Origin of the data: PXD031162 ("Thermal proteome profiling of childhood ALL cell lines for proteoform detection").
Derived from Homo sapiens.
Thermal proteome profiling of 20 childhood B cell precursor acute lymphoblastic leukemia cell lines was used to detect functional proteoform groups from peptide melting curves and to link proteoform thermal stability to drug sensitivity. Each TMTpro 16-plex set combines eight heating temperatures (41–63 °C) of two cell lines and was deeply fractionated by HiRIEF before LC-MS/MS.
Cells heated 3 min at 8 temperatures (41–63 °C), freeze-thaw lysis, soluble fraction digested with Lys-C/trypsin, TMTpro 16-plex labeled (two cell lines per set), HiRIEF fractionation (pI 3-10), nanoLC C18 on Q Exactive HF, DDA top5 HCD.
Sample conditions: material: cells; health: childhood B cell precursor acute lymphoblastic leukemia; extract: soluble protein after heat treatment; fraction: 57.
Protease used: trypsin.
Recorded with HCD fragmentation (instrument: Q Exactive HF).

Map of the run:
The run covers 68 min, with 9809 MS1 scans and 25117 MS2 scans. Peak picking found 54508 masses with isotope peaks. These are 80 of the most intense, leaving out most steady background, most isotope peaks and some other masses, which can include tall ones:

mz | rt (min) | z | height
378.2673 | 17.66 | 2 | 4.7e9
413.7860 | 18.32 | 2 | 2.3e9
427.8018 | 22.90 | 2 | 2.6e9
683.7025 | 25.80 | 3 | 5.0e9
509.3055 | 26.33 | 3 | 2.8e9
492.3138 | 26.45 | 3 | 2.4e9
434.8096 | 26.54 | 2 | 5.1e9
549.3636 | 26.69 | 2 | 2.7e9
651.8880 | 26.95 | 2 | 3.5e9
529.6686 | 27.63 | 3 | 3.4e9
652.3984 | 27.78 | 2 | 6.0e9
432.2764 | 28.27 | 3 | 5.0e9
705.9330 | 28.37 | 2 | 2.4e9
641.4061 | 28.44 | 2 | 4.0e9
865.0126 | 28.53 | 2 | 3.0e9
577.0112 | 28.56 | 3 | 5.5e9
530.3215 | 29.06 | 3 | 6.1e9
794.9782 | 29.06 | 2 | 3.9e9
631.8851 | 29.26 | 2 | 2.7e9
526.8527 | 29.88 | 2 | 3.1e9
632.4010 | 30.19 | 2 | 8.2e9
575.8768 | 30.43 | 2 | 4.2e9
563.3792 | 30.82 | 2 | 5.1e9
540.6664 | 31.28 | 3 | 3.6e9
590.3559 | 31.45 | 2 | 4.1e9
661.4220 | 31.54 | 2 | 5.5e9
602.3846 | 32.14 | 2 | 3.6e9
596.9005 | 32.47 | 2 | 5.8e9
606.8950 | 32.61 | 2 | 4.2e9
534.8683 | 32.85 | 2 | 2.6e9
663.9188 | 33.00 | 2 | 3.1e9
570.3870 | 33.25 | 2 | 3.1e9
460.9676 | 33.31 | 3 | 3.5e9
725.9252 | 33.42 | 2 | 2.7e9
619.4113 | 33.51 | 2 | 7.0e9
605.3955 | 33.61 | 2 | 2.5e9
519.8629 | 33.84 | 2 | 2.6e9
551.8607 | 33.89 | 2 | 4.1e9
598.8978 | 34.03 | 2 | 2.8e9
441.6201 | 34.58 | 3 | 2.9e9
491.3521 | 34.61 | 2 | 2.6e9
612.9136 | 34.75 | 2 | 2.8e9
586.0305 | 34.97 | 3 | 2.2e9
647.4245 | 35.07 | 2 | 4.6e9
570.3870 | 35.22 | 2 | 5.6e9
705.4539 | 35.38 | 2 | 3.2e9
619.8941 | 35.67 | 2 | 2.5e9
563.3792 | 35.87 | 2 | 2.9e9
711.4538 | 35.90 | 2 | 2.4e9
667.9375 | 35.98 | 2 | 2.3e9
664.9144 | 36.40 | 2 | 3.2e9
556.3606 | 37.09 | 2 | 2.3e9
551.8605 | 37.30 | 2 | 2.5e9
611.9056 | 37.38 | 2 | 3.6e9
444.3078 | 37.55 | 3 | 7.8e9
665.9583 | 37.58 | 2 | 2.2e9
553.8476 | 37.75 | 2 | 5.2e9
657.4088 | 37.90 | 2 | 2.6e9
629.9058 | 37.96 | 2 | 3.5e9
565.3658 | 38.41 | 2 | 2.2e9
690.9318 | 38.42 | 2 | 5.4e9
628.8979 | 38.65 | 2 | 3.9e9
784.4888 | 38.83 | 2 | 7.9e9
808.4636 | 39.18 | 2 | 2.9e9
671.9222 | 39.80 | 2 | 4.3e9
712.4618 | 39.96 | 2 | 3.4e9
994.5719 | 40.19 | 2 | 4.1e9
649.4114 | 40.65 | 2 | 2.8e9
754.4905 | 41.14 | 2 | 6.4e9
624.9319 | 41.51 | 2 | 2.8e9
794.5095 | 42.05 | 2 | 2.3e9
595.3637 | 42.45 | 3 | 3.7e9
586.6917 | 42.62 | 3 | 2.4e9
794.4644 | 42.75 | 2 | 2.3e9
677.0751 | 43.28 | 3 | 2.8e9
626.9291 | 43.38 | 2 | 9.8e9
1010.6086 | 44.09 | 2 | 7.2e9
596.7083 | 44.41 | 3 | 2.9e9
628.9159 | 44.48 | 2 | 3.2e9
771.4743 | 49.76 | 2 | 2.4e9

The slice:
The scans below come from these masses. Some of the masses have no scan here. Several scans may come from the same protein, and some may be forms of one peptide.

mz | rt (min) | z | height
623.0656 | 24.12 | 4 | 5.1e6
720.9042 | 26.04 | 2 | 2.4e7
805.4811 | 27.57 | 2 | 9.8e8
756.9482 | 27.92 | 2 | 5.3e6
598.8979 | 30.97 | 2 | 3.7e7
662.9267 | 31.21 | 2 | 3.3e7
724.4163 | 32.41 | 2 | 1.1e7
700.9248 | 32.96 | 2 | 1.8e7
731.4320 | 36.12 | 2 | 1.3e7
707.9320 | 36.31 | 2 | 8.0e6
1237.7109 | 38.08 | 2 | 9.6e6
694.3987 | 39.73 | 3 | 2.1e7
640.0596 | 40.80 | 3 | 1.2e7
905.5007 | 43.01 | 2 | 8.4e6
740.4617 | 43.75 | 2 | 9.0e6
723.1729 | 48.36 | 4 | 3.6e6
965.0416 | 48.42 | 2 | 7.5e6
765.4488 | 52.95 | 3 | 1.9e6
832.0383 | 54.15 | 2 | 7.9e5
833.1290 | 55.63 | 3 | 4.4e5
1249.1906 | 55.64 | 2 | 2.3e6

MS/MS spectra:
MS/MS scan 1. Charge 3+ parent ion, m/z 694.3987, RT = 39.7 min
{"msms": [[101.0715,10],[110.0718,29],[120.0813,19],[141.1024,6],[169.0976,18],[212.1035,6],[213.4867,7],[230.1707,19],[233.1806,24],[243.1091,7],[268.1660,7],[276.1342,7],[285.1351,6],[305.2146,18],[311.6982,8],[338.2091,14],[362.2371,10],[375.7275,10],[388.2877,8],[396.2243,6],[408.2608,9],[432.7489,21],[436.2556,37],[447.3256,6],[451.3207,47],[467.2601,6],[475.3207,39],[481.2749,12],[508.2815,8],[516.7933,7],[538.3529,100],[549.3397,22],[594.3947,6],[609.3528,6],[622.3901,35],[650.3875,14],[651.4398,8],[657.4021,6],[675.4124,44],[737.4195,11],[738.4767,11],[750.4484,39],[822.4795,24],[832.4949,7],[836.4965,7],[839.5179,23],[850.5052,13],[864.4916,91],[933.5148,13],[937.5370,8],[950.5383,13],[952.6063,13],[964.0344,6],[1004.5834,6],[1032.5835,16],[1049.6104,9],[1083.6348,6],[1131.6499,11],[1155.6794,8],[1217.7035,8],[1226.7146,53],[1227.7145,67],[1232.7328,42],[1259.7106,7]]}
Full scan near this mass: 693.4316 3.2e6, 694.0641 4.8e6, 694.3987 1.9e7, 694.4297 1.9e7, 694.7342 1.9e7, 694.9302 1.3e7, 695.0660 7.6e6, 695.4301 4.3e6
Assignment: [TMTpro]-GLFQNPAVQFHSK[TMTpro] [99%]
Labelled peaks:
m/z 101.07: Imm-Q
m/z 110.07: Imm-H
m/z 120.08: Imm-F
m/z 141.10: int PA-CO
m/z 169.10: int PA
m/z 212.10: int NP
m/z 243.11: int QN
m/z 268.17: int PAV
m/z 276.13: int FQ
m/z 285.14: int FH
m/z 305.21: cleaved tag
m/z 338.21: y(3)++
m/z 362.24: b(1)
m/z 396.22: int PAVQ
m/z 447.33: a(2)
m/z 451.32: y(1)
m/z 467.26: y(5)-NH3++
m/z 475.32: b(2)
m/z 516.79: y(6)-NH3++
m/z 538.35: y(2)
m/z 594.39: a(3)
m/z 609.35: y(8)++
m/z 622.39: b(3)
m/z 657.40: y(3)-H2O
m/z 675.41: y(3)
m/z 750.45: b(4)
m/z 822.48: y(4)
m/z 836.50: a(5)
m/z 864.49: b(5)
m/z 933.51: y(5)-NH3
m/z 950.54: y(5)
m/z 1004.58: a(7)
m/z 1032.58: b(7)
m/z 1049.61: y(6)
m/z 1131.65: b(8)
m/z 1217.70: y(8)
m/z 1259.71: b(9)

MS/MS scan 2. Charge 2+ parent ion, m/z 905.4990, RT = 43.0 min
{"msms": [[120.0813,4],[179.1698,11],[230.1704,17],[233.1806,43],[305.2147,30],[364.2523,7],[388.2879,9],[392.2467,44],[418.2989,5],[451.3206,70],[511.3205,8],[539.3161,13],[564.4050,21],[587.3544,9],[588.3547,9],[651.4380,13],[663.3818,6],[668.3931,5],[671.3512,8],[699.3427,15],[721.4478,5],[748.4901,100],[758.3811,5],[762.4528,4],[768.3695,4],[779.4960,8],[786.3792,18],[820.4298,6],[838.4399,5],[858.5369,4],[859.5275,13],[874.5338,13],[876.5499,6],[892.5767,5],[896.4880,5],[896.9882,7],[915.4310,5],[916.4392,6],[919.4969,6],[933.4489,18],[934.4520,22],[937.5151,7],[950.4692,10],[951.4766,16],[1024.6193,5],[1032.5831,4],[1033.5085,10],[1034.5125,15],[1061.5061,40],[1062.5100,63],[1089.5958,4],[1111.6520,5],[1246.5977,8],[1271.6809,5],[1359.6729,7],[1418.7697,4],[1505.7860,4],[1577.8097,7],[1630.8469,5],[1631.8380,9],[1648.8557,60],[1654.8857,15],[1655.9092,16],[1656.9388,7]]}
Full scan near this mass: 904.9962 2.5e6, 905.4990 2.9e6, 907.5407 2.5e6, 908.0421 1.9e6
Assignment: [TMTpro]-SFC[Carbamidomethyl]SFQPSLK[TMTpro] as its M+1 isotope [99%]
Labelled peaks:
m/z 120.08: Imm-F
m/z 305.21: cleaved tag
m/z 364.25: a(1)
m/z 392.25: b(1)
m/z 451.32: y(1)
m/z 511.32: a(2)
m/z 539.32: b(2)
m/z 564.41: y(2)
m/z 651.44: y(3)
m/z 671.35: a(3)
m/z 699.34: b(3)
m/z 748.49: y(4)
m/z 758.38: a(4)
m/z 768.37: b(4)-H2O
m/z 786.38: b(4)
m/z 858.54: y(5)-H2O
m/z 859.53: y(5)-NH3
m/z 876.55: y(5)
m/z 896.49: prec-NH3++
m/z 896.99: prec-NH3++ isotope
m/z 915.43: b(5)-H2O
m/z 916.44: b(5)-H2O isotope
m/z 933.45: b(5)
m/z 934.45: b(5) isotope
m/z 1033.51: a(6)
m/z 1034.51: a(6) isotope
m/z 1061.51: b(6)
m/z 1062.51: b(6) isotope

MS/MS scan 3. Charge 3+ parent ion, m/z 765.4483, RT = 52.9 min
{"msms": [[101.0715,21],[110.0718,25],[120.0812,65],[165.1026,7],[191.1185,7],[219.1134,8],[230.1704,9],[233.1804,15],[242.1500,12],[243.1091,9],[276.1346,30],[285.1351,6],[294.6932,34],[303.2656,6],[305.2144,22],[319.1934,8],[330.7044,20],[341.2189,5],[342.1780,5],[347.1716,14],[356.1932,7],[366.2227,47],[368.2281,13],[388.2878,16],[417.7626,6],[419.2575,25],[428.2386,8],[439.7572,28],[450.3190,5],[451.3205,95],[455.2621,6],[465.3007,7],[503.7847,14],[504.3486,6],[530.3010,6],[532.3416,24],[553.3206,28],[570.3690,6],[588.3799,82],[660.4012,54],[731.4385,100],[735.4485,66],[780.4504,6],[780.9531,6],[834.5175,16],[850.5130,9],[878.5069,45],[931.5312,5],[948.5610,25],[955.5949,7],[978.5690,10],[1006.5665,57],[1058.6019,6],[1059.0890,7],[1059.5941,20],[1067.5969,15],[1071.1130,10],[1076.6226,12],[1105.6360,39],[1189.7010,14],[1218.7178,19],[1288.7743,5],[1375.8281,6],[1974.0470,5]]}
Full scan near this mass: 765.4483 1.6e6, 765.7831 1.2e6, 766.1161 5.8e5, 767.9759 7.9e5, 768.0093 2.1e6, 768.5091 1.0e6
Assignment: [TMTpro]-NLQAFQVLQNVFHK[TMTpro] [99%]
Labelled peaks:
m/z 101.07: Imm-Q
m/z 110.07: Imm-H
m/z 120.08: Imm-F
m/z 191.12: int AF-CO
m/z 219.11: int AF
m/z 242.15: int LQ
m/z 243.11: int QN
m/z 276.13: int FQ
m/z 285.14: int FH
m/z 294.69: y(2)++
m/z 305.21: cleaved tag
m/z 341.22: int QVL
m/z 342.18: int QNV
m/z 347.17: int QAF
m/z 356.19: int LQN
m/z 368.23: y(3)++
m/z 417.76: y(4)++
m/z 419.26: b(1)
m/z 451.32: y(1)
m/z 455.26: int VLQN
m/z 504.35: a(2)
m/z 530.30: y(6)-NH3++
m/z 532.34: b(2)
m/z 570.37: y(2)-H2O
m/z 588.38: y(2)
m/z 660.40: b(3)
m/z 731.44: b(4)
m/z 735.45: y(3)
m/z 834.52: y(4)
m/z 850.51: a(5)
m/z 878.51: b(5)
m/z 931.53: y(5)-NH3
m/z 948.56: y(5)
m/z 978.57: a(6)
m/z 1006.57: b(6)
m/z 1059.59: y(6)-NH3
m/z 1076.62: y(6)
m/z 1105.64: b(7)
m/z 1189.70: y(7)
m/z 1218.72: b(8)
m/z 1288.77: y(8)

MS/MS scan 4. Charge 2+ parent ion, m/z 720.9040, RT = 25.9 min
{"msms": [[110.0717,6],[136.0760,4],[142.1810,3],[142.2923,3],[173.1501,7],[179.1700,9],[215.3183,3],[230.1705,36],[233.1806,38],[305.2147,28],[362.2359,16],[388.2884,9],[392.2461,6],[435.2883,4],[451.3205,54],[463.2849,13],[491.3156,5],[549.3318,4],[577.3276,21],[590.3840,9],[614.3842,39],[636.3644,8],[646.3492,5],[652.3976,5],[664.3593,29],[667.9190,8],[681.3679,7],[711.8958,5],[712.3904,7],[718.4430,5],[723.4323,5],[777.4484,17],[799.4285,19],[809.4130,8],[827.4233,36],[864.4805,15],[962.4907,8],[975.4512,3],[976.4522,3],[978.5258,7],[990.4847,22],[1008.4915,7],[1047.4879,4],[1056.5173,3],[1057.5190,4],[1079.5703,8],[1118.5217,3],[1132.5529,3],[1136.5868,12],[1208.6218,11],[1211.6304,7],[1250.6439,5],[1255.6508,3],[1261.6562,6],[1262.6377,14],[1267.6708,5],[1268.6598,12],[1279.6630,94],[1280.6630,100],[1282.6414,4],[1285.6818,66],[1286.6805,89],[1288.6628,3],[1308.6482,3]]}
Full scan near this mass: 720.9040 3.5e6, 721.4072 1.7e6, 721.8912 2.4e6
Assignment: [TMTpro]-GTNSYYK[TMTpro] [99%]
Labelled peaks:
m/z 136.08: Imm-Y
m/z 305.21: cleaved tag
m/z 362.24: b(1)
m/z 435.29: a(2)
m/z 451.32: y(1)
m/z 463.28: b(2)
m/z 549.33: a(3)
m/z 577.33: b(3)
m/z 614.38: y(2)
m/z 636.36: a(4)
m/z 646.35: b(4)-H2O
m/z 664.36: b(4)
m/z 711.90: prec-H2O++
m/z 712.39: prec-NH3++
m/z 777.45: y(3)
m/z 799.43: a(5)
m/z 809.41: b(5)-H2O
m/z 827.42: b(5)
m/z 864.48: y(4)
m/z 962.49: a(6)
m/z 978.53: y(5)
m/z 990.48: b(6)
m/z 1079.57: y(6)

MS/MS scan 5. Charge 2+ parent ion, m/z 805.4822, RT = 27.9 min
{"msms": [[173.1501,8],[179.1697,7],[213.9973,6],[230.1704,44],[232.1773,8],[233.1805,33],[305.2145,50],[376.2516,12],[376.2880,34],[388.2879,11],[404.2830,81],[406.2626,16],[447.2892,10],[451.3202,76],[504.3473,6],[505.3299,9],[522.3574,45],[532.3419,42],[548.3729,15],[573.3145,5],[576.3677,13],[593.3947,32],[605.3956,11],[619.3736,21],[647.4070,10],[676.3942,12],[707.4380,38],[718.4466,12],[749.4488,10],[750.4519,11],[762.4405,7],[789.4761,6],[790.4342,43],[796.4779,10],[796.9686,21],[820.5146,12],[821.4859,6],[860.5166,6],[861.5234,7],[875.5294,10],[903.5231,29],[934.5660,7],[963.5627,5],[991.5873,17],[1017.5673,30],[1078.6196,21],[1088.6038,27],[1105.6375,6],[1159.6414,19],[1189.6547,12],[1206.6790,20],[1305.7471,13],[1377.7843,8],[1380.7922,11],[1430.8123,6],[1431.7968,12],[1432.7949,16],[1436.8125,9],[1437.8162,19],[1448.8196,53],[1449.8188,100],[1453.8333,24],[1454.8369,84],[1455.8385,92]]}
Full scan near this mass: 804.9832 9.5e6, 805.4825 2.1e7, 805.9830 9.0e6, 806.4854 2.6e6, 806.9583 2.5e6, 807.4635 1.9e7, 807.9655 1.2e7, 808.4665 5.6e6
Assignment: [TMTpro]-VQSGNINAAK[TMTpro] [99%]
Labelled peaks:
m/z 305.21: cleaved tag
m/z 376.29: a(1)
m/z 404.28: b(1)
m/z 451.32: y(1)
m/z 504.35: a(2)
m/z 505.33: y(2)-NH3
m/z 522.36: y(2)
m/z 532.34: b(2)
m/z 576.37: y(3)-NH3
m/z 593.39: y(3)
m/z 619.37: b(3)
m/z 676.39: b(4)
m/z 707.44: y(4)
m/z 762.44: a(5)
m/z 790.43: b(5)
m/z 796.48: prec-H2O++
m/z 796.97: prec-NH3++
m/z 820.51: y(5)
m/z 875.53: a(6)
m/z 903.52: b(6)
m/z 934.57: y(6)
m/z 991.59: y(7)
m/z 1017.57: b(7)
m/z 1078.62: y(8)
m/z 1088.60: b(8)
m/z 1159.64: b(9)
m/z 1189.65: y(9)-NH3
m/z 1206.68: y(9)

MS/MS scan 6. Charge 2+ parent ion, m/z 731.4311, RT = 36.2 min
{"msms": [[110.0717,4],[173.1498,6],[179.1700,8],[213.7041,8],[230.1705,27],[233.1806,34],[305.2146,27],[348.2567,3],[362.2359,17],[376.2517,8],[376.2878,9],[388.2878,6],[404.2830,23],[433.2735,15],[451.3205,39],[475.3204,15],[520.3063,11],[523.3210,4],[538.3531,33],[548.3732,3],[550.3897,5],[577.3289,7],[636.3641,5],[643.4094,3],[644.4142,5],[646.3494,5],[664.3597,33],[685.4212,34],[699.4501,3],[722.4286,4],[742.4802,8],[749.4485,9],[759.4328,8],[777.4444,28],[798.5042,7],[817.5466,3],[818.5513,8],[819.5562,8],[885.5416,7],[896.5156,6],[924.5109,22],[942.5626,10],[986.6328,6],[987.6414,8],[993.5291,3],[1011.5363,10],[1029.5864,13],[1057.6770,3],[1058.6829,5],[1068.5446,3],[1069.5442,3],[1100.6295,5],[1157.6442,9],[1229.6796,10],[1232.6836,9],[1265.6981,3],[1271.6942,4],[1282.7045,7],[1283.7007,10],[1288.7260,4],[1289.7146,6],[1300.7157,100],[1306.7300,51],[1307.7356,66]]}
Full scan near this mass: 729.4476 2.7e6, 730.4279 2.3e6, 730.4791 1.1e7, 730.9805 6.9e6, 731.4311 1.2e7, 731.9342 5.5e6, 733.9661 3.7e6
Assignment: [TMTpro]-GASGSIFSK[TMTpro] [99%]
Labelled peaks:
m/z 305.21: cleaved tag
m/z 362.24: b(1)
m/z 433.27: b(2)
m/z 451.32: y(1)
m/z 520.31: b(3)
m/z 538.35: y(2)
m/z 577.33: b(4)
m/z 636.36: a(5)
m/z 646.35: b(5)-H2O
m/z 664.36: b(5)
m/z 685.42: y(3)
m/z 722.43: prec-H2O++
m/z 749.45: a(6)
m/z 759.43: b(6)-H2O
m/z 777.44: b(6)
m/z 798.50: y(4)
m/z 885.54: y(5)
m/z 896.52: a(7)
m/z 924.51: b(7)
m/z 942.56: y(6)
m/z 993.53: b(8)-H2O
m/z 1011.54: b(8)
m/z 1029.59: y(7)
m/z 1100.63: y(8)

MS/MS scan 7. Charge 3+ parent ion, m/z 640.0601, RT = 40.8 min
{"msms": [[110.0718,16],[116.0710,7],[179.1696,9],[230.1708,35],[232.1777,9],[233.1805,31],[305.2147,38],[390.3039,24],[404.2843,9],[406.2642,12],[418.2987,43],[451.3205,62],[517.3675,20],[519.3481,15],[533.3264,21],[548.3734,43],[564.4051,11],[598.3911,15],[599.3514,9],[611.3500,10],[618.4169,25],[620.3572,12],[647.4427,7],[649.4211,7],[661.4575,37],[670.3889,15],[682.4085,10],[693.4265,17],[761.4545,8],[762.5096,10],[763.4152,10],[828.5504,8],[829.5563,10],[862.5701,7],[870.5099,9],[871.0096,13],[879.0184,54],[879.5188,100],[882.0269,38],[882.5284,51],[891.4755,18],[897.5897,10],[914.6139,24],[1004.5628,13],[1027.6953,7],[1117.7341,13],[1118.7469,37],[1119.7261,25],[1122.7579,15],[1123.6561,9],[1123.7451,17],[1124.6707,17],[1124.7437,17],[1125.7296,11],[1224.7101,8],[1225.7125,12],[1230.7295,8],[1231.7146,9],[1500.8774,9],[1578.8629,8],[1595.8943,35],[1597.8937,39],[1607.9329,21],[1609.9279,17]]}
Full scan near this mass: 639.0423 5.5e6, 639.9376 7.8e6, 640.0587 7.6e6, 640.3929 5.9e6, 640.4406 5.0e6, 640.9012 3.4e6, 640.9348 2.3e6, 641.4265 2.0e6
Assignment: [TMTpro]-LDSE[Methyl]QLPLRPK[TMTpro] [90%]
Labelled peaks:
m/z 305.21: cleaved tag
m/z 390.30: a(1)
m/z 418.30: b(1)
m/z 451.32: y(1)
m/z 533.33: b(2)
m/z 548.37: y(2)
m/z 620.36: b(3)
m/z 693.43: y(9)++
m/z 763.42: b(4)
m/z 891.48: b(5)
m/z 897.59: y(5)-NH3
m/z 914.61: y(5)
m/z 1004.56: b(6)
m/z 1027.70: y(6)
m/z 1500.88: y(10)

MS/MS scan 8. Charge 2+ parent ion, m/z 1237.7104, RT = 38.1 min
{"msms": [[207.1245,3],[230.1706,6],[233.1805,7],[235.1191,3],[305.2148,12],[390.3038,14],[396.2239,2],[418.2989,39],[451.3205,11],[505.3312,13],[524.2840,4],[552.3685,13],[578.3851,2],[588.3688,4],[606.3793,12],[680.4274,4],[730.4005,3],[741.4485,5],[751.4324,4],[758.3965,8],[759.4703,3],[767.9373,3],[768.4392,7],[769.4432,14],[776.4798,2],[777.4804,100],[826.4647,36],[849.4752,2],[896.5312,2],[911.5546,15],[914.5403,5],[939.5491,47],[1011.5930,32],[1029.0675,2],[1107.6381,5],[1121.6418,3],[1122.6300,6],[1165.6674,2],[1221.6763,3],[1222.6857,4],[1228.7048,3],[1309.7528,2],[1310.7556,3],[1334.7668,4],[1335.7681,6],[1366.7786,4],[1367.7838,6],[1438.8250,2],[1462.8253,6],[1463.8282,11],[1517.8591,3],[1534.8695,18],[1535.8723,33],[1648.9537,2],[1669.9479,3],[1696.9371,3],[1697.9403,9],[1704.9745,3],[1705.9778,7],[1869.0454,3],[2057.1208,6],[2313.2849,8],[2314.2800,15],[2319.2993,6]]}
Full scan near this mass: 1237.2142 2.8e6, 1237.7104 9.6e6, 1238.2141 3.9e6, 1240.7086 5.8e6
Assignment: [TMTpro]-ISTYGLPAGGIQPHPQTK[TMTpro] as its M+1 isotope [99%]
Labelled peaks:
m/z 207.12: int PH-CO
m/z 235.12: int PH
m/z 305.21: cleaved tag
m/z 390.30: a(1)
m/z 396.22: int GIQP
m/z 418.30: b(1)
m/z 451.32: y(1)
m/z 505.33: b(2)
m/z 524.28: int PAGGIQ
m/z 552.37: y(2)
m/z 578.39: a(3)
m/z 588.37: b(3)-H2O
m/z 606.38: b(3)
m/z 680.43: y(3)
m/z 741.45: a(4)
m/z 751.43: b(4)-H2O
m/z 759.47: y(4)-H2O
m/z 767.94: y(12)++
m/z 768.44: y(12)++ isotope
m/z 769.44: b(4)
m/z 777.48: y(4)
m/z 826.46: b(5)
m/z 896.53: y(5)-H2O
m/z 911.55: a(6)
m/z 914.54: y(5)
m/z 939.55: b(6)
m/z 1011.59: y(6)
m/z 1107.64: b(8)
m/z 1121.64: y(7)-H2O
m/z 1122.63: y(7)-NH3
m/z 1221.68: b(10)
m/z 1222.69: b(10) isotope
m/z 1228.70: prec-NH3++
m/z 1309.75: y(9)
m/z 1310.76: y(9) isotope
m/z 1334.77: b(11)
m/z 1335.77: b(11) isotope
m/z 1366.78: y(10)
m/z 1367.78: y(10) isotope
m/z 1462.83: b(12)
m/z 1463.83: b(12) isotope
m/z 1534.87: y(12)
m/z 1535.87: y(12) isotope
m/z 1696.94: b(14)
m/z 1697.94: b(14) isotope
m/z 1704.97: y(14)
m/z 1705.98: y(14) isotope

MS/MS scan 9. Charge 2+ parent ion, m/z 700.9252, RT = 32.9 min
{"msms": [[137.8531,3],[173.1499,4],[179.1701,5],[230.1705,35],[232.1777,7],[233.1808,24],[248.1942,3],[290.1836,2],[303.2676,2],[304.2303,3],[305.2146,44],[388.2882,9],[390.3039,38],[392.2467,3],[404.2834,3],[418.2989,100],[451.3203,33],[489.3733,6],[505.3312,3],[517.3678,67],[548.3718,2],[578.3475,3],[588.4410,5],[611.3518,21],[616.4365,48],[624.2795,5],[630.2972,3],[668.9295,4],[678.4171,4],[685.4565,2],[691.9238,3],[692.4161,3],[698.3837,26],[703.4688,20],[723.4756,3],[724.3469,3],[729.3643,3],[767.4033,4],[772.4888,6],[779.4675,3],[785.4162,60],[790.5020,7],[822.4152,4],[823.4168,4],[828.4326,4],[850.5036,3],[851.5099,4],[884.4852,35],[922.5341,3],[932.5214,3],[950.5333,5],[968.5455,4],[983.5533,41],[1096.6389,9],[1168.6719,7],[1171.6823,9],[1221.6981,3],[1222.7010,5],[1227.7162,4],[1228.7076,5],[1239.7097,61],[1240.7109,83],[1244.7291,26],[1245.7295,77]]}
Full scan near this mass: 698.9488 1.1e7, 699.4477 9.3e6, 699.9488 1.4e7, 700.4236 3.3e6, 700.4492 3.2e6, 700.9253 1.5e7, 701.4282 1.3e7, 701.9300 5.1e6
Assignment: [TMTpro]-IVVSSC[Carbamidomethyl]K[TMTpro] [99%]
Labelled peaks:
m/z 305.21: cleaved tag
m/z 390.30: a(1)
m/z 418.30: b(1)
m/z 451.32: y(1)
m/z 489.37: a(2)
m/z 517.37: b(2)
m/z 588.44: a(3)
m/z 611.35: y(2)
m/z 616.44: b(3)
m/z 685.46: b(4)-H2O
m/z 691.92: prec-H2O++
m/z 692.42: prec-NH3++
m/z 698.38: y(3)
m/z 703.47: b(4)
m/z 767.40: y(4)-H2O
m/z 772.49: b(5)-H2O
m/z 785.42: y(4)
m/z 790.50: b(5)
m/z 884.49: y(5)
m/z 922.53: a(6)
m/z 932.52: b(6)-H2O
m/z 950.53: b(6)
m/z 983.55: y(6)

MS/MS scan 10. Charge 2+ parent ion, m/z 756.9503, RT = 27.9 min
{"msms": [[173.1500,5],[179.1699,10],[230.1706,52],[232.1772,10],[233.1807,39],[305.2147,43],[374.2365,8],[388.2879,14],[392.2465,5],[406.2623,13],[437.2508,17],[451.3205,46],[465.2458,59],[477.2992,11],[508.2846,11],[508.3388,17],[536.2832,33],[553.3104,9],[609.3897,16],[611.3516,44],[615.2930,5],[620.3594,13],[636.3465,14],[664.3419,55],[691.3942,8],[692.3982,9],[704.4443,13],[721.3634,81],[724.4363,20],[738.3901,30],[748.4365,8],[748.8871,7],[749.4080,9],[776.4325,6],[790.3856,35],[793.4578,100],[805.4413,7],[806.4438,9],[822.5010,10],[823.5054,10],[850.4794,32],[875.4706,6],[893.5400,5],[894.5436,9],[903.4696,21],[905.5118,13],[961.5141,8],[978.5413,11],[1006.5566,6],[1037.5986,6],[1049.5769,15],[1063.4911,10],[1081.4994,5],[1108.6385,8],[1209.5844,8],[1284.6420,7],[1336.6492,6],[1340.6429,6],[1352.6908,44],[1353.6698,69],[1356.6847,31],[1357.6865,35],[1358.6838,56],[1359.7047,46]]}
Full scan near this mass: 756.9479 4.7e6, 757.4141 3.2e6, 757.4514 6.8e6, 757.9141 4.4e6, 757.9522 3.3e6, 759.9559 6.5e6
Assignment: [TMTpro]-TAE[Methyl]AGGVTGK[TMTpro] [40%]
Labelled peaks:
m/z 305.21: cleaved tag
m/z 374.24: y(5)-H2O++
m/z 406.26: b(1)
m/z 451.32: y(1)
m/z 477.30: b(2)
m/z 508.34: y(2)
m/z 609.39: y(3)
m/z 620.36: b(3)
m/z 691.39: b(4)
m/z 748.44: prec-NH3++
m/z 805.44: b(6)
m/z 822.50: y(6)
m/z 893.54: y(7)

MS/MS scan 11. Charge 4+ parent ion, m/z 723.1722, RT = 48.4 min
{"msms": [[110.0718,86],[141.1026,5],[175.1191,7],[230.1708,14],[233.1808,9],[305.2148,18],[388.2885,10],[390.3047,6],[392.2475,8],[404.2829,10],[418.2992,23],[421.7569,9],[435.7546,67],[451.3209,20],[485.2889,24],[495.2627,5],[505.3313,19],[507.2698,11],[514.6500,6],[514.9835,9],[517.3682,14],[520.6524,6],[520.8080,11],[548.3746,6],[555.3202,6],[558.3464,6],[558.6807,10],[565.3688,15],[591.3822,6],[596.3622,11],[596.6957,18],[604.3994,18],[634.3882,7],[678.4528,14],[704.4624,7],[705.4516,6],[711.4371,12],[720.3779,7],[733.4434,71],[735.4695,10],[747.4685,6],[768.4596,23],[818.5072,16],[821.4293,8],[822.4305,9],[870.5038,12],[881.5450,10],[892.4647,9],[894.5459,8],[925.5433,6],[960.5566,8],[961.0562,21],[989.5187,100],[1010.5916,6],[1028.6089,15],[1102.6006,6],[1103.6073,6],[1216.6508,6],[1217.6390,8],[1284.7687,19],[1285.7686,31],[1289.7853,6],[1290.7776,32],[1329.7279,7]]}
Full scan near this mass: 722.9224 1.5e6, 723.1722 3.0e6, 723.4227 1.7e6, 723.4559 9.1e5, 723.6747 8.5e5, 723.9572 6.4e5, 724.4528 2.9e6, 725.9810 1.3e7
Assignment: [TMTpro]-SIVEHVASK[TMTpro]LNIPATNVFANR as its M+1 isotope [98%]
Labelled peaks:
m/z 110.07: Imm-H
m/z 175.12: y(1)
m/z 305.21: cleaved tag
m/z 392.25: b(1)
m/z 435.75: b(5)++
m/z 485.29: b(6)++
m/z 495.26: y(9)++
m/z 505.33: b(2)
m/z 507.27: y(4)
m/z 520.65: b(9)+++
m/z 520.81: b(7)++
m/z 555.32: b(8)-H2O++
m/z 558.35: b(10)+++
m/z 558.68: b(10)+++ isotope
m/z 591.38: int ASK[TMTpro]
m/z 596.36: b(11)+++
m/z 596.70: b(11)+++ isotope
m/z 604.40: b(3)
m/z 704.46: int ASK[TMTpro]L
m/z 705.45: a(4)
m/z 720.38: y(6)
m/z 733.44: b(4)
m/z 747.47: int SK[TMTpro]LN
m/z 821.43: y(7)
m/z 822.43: y(7) isotope
m/z 870.50: b(5)
m/z 892.46: y(8)
m/z 960.56: y(15)++
m/z 961.06: y(15)++ isotope
m/z 989.52: y(9)
m/z 1102.60: y(10)
m/z 1103.61: y(10) isotope
m/z 1216.65: y(11)
m/z 1329.73: y(12)

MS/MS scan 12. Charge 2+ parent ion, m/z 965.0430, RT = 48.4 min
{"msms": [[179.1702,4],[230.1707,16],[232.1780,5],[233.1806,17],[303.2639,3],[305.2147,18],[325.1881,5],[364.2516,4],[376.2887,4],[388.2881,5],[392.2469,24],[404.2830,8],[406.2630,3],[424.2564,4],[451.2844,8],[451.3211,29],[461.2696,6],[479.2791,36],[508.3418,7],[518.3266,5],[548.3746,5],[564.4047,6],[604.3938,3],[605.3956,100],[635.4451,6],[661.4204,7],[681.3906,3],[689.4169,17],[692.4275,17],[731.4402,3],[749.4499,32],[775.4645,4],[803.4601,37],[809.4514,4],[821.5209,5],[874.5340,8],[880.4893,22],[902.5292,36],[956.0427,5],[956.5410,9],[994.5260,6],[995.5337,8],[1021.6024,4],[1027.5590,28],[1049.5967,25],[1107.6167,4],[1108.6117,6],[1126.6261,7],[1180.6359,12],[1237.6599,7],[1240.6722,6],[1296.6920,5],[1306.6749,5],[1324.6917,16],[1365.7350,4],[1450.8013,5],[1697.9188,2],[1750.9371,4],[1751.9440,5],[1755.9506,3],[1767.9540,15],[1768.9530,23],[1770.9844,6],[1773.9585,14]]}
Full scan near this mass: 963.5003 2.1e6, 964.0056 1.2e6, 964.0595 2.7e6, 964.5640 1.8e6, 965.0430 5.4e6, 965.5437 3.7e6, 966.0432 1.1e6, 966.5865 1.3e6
Assignment: [TMTpro]-SSPLNVFMGSPGK[TMTpro] [99%]
Labelled peaks:
m/z 305.21: cleaved tag
m/z 325.19: int PLN
m/z 364.25: a(1)
m/z 392.25: b(1)
m/z 424.26: int PLNV
m/z 451.28: a(2)
m/z 451.32: y(1)
m/z 461.27: b(2)-H2O
m/z 479.28: b(2)
m/z 508.34: y(2)
m/z 605.40: y(3)
m/z 661.42: a(4)
m/z 689.42: b(4)
m/z 692.43: y(4)
m/z 731.44: y(5)-H2O
m/z 749.45: y(5)
m/z 775.46: a(5)
m/z 803.46: b(5)
m/z 874.53: a(6)
m/z 880.49: y(6)
m/z 902.53: b(6)
m/z 956.04: prec-H2O++
m/z 956.54: prec-H2O++ isotope
m/z 1021.60: a(7)
m/z 1027.56: y(7)
m/z 1049.60: b(7)
m/z 1108.61: y(8)-H2O
m/z 1126.63: y(8)
m/z 1180.64: b(8)
m/z 1237.66: b(9)
m/z 1240.67: y(9)
m/z 1296.69: a(10)
m/z 1306.67: b(10)-H2O
m/z 1324.69: b(10)
m/z 1450.80: y(11)

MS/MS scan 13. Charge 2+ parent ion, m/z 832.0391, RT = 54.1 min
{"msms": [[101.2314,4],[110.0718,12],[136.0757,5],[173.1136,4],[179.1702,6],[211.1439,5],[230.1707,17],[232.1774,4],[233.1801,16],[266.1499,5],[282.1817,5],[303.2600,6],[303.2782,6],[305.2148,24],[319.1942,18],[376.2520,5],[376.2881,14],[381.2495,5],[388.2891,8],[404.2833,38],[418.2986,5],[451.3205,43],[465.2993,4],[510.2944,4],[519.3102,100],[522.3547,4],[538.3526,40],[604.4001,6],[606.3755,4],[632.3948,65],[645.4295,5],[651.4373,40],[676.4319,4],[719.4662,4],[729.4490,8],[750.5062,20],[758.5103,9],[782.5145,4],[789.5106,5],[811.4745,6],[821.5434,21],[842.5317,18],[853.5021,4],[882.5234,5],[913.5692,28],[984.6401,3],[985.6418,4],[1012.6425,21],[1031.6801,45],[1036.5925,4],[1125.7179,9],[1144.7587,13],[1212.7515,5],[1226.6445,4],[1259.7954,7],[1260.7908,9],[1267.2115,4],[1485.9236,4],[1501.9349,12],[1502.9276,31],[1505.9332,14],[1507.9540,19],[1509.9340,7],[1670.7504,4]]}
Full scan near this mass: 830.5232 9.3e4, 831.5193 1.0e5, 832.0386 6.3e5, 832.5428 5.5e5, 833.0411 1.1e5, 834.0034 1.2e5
Assignment: [TMTpro]-VDLPLAVLSK[TMTpro] [99%]
Labelled peaks:
m/z 211.14: int LP
m/z 282.18: int PLA
m/z 305.21: cleaved tag
m/z 376.29: a(1)
m/z 381.25: int PLAV
m/z 404.28: b(1)
m/z 451.32: y(1)
m/z 519.31: b(2)
m/z 538.35: y(2)
m/z 604.40: a(3)
m/z 632.39: b(3)
m/z 651.44: y(3)
m/z 729.45: b(4)
m/z 750.51: y(4)
m/z 821.54: y(5)
m/z 842.53: b(5)
m/z 913.57: b(6)
m/z 984.64: a(7)
m/z 985.64: a(7) isotope
m/z 1012.64: b(7)
m/z 1031.68: y(7)
m/z 1125.72: b(8)
m/z 1144.76: y(8)
m/z 1212.75: b(9)
m/z 1259.80: y(9)
m/z 1260.79: y(9) isotope

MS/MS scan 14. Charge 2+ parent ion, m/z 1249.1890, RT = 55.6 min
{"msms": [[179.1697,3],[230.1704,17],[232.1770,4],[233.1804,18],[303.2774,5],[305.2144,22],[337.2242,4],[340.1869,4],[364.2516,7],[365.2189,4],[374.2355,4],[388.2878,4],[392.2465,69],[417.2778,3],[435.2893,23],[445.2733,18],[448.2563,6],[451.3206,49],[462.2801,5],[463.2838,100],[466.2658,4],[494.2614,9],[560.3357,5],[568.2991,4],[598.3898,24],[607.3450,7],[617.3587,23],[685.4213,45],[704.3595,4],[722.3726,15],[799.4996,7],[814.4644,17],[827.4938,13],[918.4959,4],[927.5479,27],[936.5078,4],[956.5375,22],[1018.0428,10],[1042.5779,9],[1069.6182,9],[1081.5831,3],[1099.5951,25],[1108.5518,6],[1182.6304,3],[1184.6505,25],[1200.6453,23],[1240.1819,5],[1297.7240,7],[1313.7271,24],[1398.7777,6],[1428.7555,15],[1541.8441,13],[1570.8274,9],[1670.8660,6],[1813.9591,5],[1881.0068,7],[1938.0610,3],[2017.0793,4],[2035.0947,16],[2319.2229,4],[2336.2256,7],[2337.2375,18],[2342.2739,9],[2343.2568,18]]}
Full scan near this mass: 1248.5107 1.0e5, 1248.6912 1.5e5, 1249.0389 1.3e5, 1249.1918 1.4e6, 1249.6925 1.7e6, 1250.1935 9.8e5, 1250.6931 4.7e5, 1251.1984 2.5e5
Assignment: [TMTpro]-SAPGPLELDLTGDLESFK[TMTpro] [99%]
Labelled peaks:
m/z 305.21: cleaved tag
m/z 340.19: int PLE
m/z 364.25: a(1)
m/z 365.22: int PGPL
m/z 392.25: b(1)
m/z 435.29: a(2)
m/z 445.27: b(2)-H2O
m/z 451.32: y(1)
m/z 463.28: b(2)
m/z 494.26: int PGPLE
m/z 560.34: b(3)
m/z 568.30: int PLELD
m/z 598.39: y(2)
m/z 607.35: int PGPLEL
m/z 617.36: b(4)
m/z 685.42: y(3)
m/z 799.50: a(6)
m/z 814.46: y(4)
m/z 827.49: b(6)
m/z 927.55: y(5)
m/z 956.54: b(7)
m/z 1018.04: y(16)++
m/z 1042.58: y(6)
m/z 1069.62: b(8)
m/z 1081.58: y(7)-H2O
m/z 1099.60: y(7)
m/z 1182.63: y(8)-H2O
m/z 1184.65: b(9)
m/z 1200.65: y(8)
m/z 1240.18: prec-H2O++
m/z 1297.72: b(10)
m/z 1313.73: y(9)
m/z 1398.78: b(11)
m/z 1428.76: y(10)
m/z 1541.84: y(11)
m/z 1570.83: b(13)
m/z 1881.01: y(14)
m/z 2017.08: y(16)-H2O
m/z 2035.09: y(16)

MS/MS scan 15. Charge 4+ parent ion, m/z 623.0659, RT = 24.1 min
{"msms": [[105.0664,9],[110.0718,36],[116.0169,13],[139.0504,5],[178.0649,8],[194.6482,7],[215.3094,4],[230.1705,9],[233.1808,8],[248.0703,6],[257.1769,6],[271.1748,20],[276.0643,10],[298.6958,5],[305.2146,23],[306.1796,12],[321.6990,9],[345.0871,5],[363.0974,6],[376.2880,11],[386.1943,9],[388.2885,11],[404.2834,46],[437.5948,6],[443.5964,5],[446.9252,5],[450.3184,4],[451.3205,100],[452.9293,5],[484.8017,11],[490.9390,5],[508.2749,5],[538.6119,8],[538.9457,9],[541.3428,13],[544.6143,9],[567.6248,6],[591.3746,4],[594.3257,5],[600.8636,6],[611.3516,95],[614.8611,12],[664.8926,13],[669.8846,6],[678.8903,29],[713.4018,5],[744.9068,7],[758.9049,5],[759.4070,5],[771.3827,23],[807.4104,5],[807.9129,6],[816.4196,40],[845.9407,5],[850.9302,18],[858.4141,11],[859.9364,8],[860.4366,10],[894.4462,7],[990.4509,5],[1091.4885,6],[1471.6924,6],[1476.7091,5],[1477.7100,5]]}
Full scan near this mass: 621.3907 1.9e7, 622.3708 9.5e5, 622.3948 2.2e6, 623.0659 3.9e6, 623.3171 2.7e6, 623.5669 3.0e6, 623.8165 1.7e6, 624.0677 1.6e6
Assignment: [TMTpro]-VHTGLRPYQC[Carbamidomethyl]DSC[Carbamidomethyl]C[Carbamidomethyl]K[TMTpro] [99%]
Labelled peaks:
m/z 110.07: Imm-H
m/z 248.07: int SC[Carbamidomethyl]
m/z 271.17: b(2)++
m/z 276.06: int C[Carbamidomethyl]D
m/z 305.21: cleaved tag
m/z 306.18: y(2)++
m/z 321.70: b(3)++
m/z 345.09: int C[Carbamidomethyl]DS-H2O
m/z 363.10: int C[Carbamidomethyl]DS
m/z 376.29: a(1)
m/z 386.19: y(3)++
m/z 404.28: b(1)
m/z 451.32: y(1)
m/z 452.93: b(9)+++
m/z 484.80: b(6)++
m/z 541.34: b(2)
m/z 544.61: b(11)+++
m/z 594.33: y(2)-NH3
m/z 611.35: y(2)
m/z 614.86: b(8)++
m/z 669.88: b(9)-H2O++
m/z 678.89: b(9)++
m/z 758.90: b(10)++
m/z 759.41: b(10)++ isotope
m/z 771.38: y(3)
m/z 807.41: b(11)-H2O++
m/z 807.91: b(11)-NH3++
m/z 816.42: b(11)++
m/z 850.93: b(12)-H2O++
m/z 858.41: y(4)
m/z 859.94: b(12)++
m/z 860.44: b(12)++ isotope

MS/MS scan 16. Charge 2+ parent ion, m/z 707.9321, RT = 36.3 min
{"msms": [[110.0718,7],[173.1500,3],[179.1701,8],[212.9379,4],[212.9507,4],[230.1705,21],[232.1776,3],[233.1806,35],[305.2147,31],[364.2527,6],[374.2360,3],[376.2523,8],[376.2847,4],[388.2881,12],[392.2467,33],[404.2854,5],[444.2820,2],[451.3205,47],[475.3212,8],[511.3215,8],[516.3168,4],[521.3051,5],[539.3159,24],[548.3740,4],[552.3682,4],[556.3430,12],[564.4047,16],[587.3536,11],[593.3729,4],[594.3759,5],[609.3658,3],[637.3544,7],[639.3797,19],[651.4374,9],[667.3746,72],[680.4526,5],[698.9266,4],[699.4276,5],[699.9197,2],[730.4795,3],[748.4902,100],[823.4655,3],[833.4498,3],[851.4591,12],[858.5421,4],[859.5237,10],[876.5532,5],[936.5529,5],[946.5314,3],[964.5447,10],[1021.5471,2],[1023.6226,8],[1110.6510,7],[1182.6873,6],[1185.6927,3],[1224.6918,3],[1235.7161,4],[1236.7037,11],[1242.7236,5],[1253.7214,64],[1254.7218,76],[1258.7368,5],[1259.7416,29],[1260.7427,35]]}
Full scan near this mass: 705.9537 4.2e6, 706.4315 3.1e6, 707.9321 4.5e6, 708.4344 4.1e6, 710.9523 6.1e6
Assignment: [TMTpro]-SFQPSLK[TMTpro] [99%]
Labelled peaks:
m/z 305.21: cleaved tag
m/z 364.25: a(1)
m/z 392.25: b(1)
m/z 451.32: y(1)
m/z 511.32: a(2)
m/z 521.31: b(2)-H2O
m/z 539.32: b(2)
m/z 564.40: y(2)
m/z 639.38: a(3)
m/z 651.44: y(3)
m/z 667.37: b(3)
m/z 698.93: prec-H2O++
m/z 699.43: prec-H2O++ isotope
m/z 730.48: y(4)-H2O
m/z 748.49: y(4)
m/z 823.47: a(5)
m/z 833.45: b(5)-H2O
m/z 851.46: b(5)
m/z 858.54: y(5)-H2O
m/z 859.52: y(5)-NH3
m/z 876.55: y(5)
m/z 936.55: a(6)
m/z 946.53: b(6)-H2O
m/z 964.54: b(6)
m/z 1023.62: y(6)

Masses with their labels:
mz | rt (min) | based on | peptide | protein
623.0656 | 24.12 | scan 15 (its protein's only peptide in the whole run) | [TMTpro]-VHTGLRPYQC[Carbamidomethyl]DSC[Carbamidomethyl]C[Carbamidomethyl]K[TMTpro] | ZBTB7A (rests on one peptide)
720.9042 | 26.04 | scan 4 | [TMTpro]-GTNSYYK[TMTpro] | PARP1
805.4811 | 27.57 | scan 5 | [TMTpro]-VQSGNINAAK[TMTpro] | CCT3
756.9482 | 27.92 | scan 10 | [TMTpro]-TAE[Methyl]AGGVTGK[TMTpro] (only a guess) | PARP1, if the peptide is right
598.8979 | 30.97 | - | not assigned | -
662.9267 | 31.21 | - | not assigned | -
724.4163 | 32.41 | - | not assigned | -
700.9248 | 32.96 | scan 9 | [TMTpro]-IVVSSC[Carbamidomethyl]K[TMTpro] | NEDD1
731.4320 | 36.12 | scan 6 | [TMTpro]-GASGSIFSK[TMTpro] | MARK2
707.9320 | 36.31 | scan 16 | [TMTpro]-SFQPSLK[TMTpro] | WDFY4
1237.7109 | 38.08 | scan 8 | [TMTpro]-ISTYGLPAGGIQPHPQTK[TMTpro] as its M+1 isotope | CD2AP
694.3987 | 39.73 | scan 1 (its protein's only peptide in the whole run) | [TMTpro]-GLFQNPAVQFHSK[TMTpro] | FLAD1 (rests on one peptide)
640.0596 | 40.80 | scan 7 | [TMTpro]-LDSE[Methyl]QLPLRPK[TMTpro] | CD2AP
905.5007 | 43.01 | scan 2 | [TMTpro]-SFC[Carbamidomethyl]SFQPSLK[TMTpro] as its M+1 isotope | WDFY4
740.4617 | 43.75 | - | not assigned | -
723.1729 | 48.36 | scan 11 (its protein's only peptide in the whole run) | [TMTpro]-SIVEHVASK[TMTpro]LNIPATNVFANR as its M+1 isotope | PSPH (rests on one peptide)
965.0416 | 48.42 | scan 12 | [TMTpro]-SSPLNVFMGSPGK[TMTpro] | NEDD1
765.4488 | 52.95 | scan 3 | [TMTpro]-NLQAFQVLQNVFHK[TMTpro] | WDFY4
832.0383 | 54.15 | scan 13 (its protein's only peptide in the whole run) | [TMTpro]-VDLPLAVLSK[TMTpro] | DCTPP1 (rests on one peptide)
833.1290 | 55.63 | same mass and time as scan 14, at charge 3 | [TMTpro]-SAPGPLELDLTGDLESFK[TMTpro] | ARHGDIA
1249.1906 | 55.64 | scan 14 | [TMTpro]-SAPGPLELDLTGDLESFK[TMTpro] | ARHGDIA

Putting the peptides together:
- Scans 2, 3 and 16: 3 peptides of WD repeat- and FYVE domain-containing protein 4 (WDFY4, Q6ZS81). These scans cover residues 382-395 and 2508-2517 of its 3184 residues.
- Scans 7 and 8: 2 peptides of CD2-associated protein (CD2AP, Q9Y5K6). These scans cover residues 85-102 and 447-457 of its 639 residues.
- Scans 9 and 12: 2 peptides of Protein NEDD1 (NEDD1, Q8NHV4). These scans cover residues 59-65 and 459-471 of its 660 residues.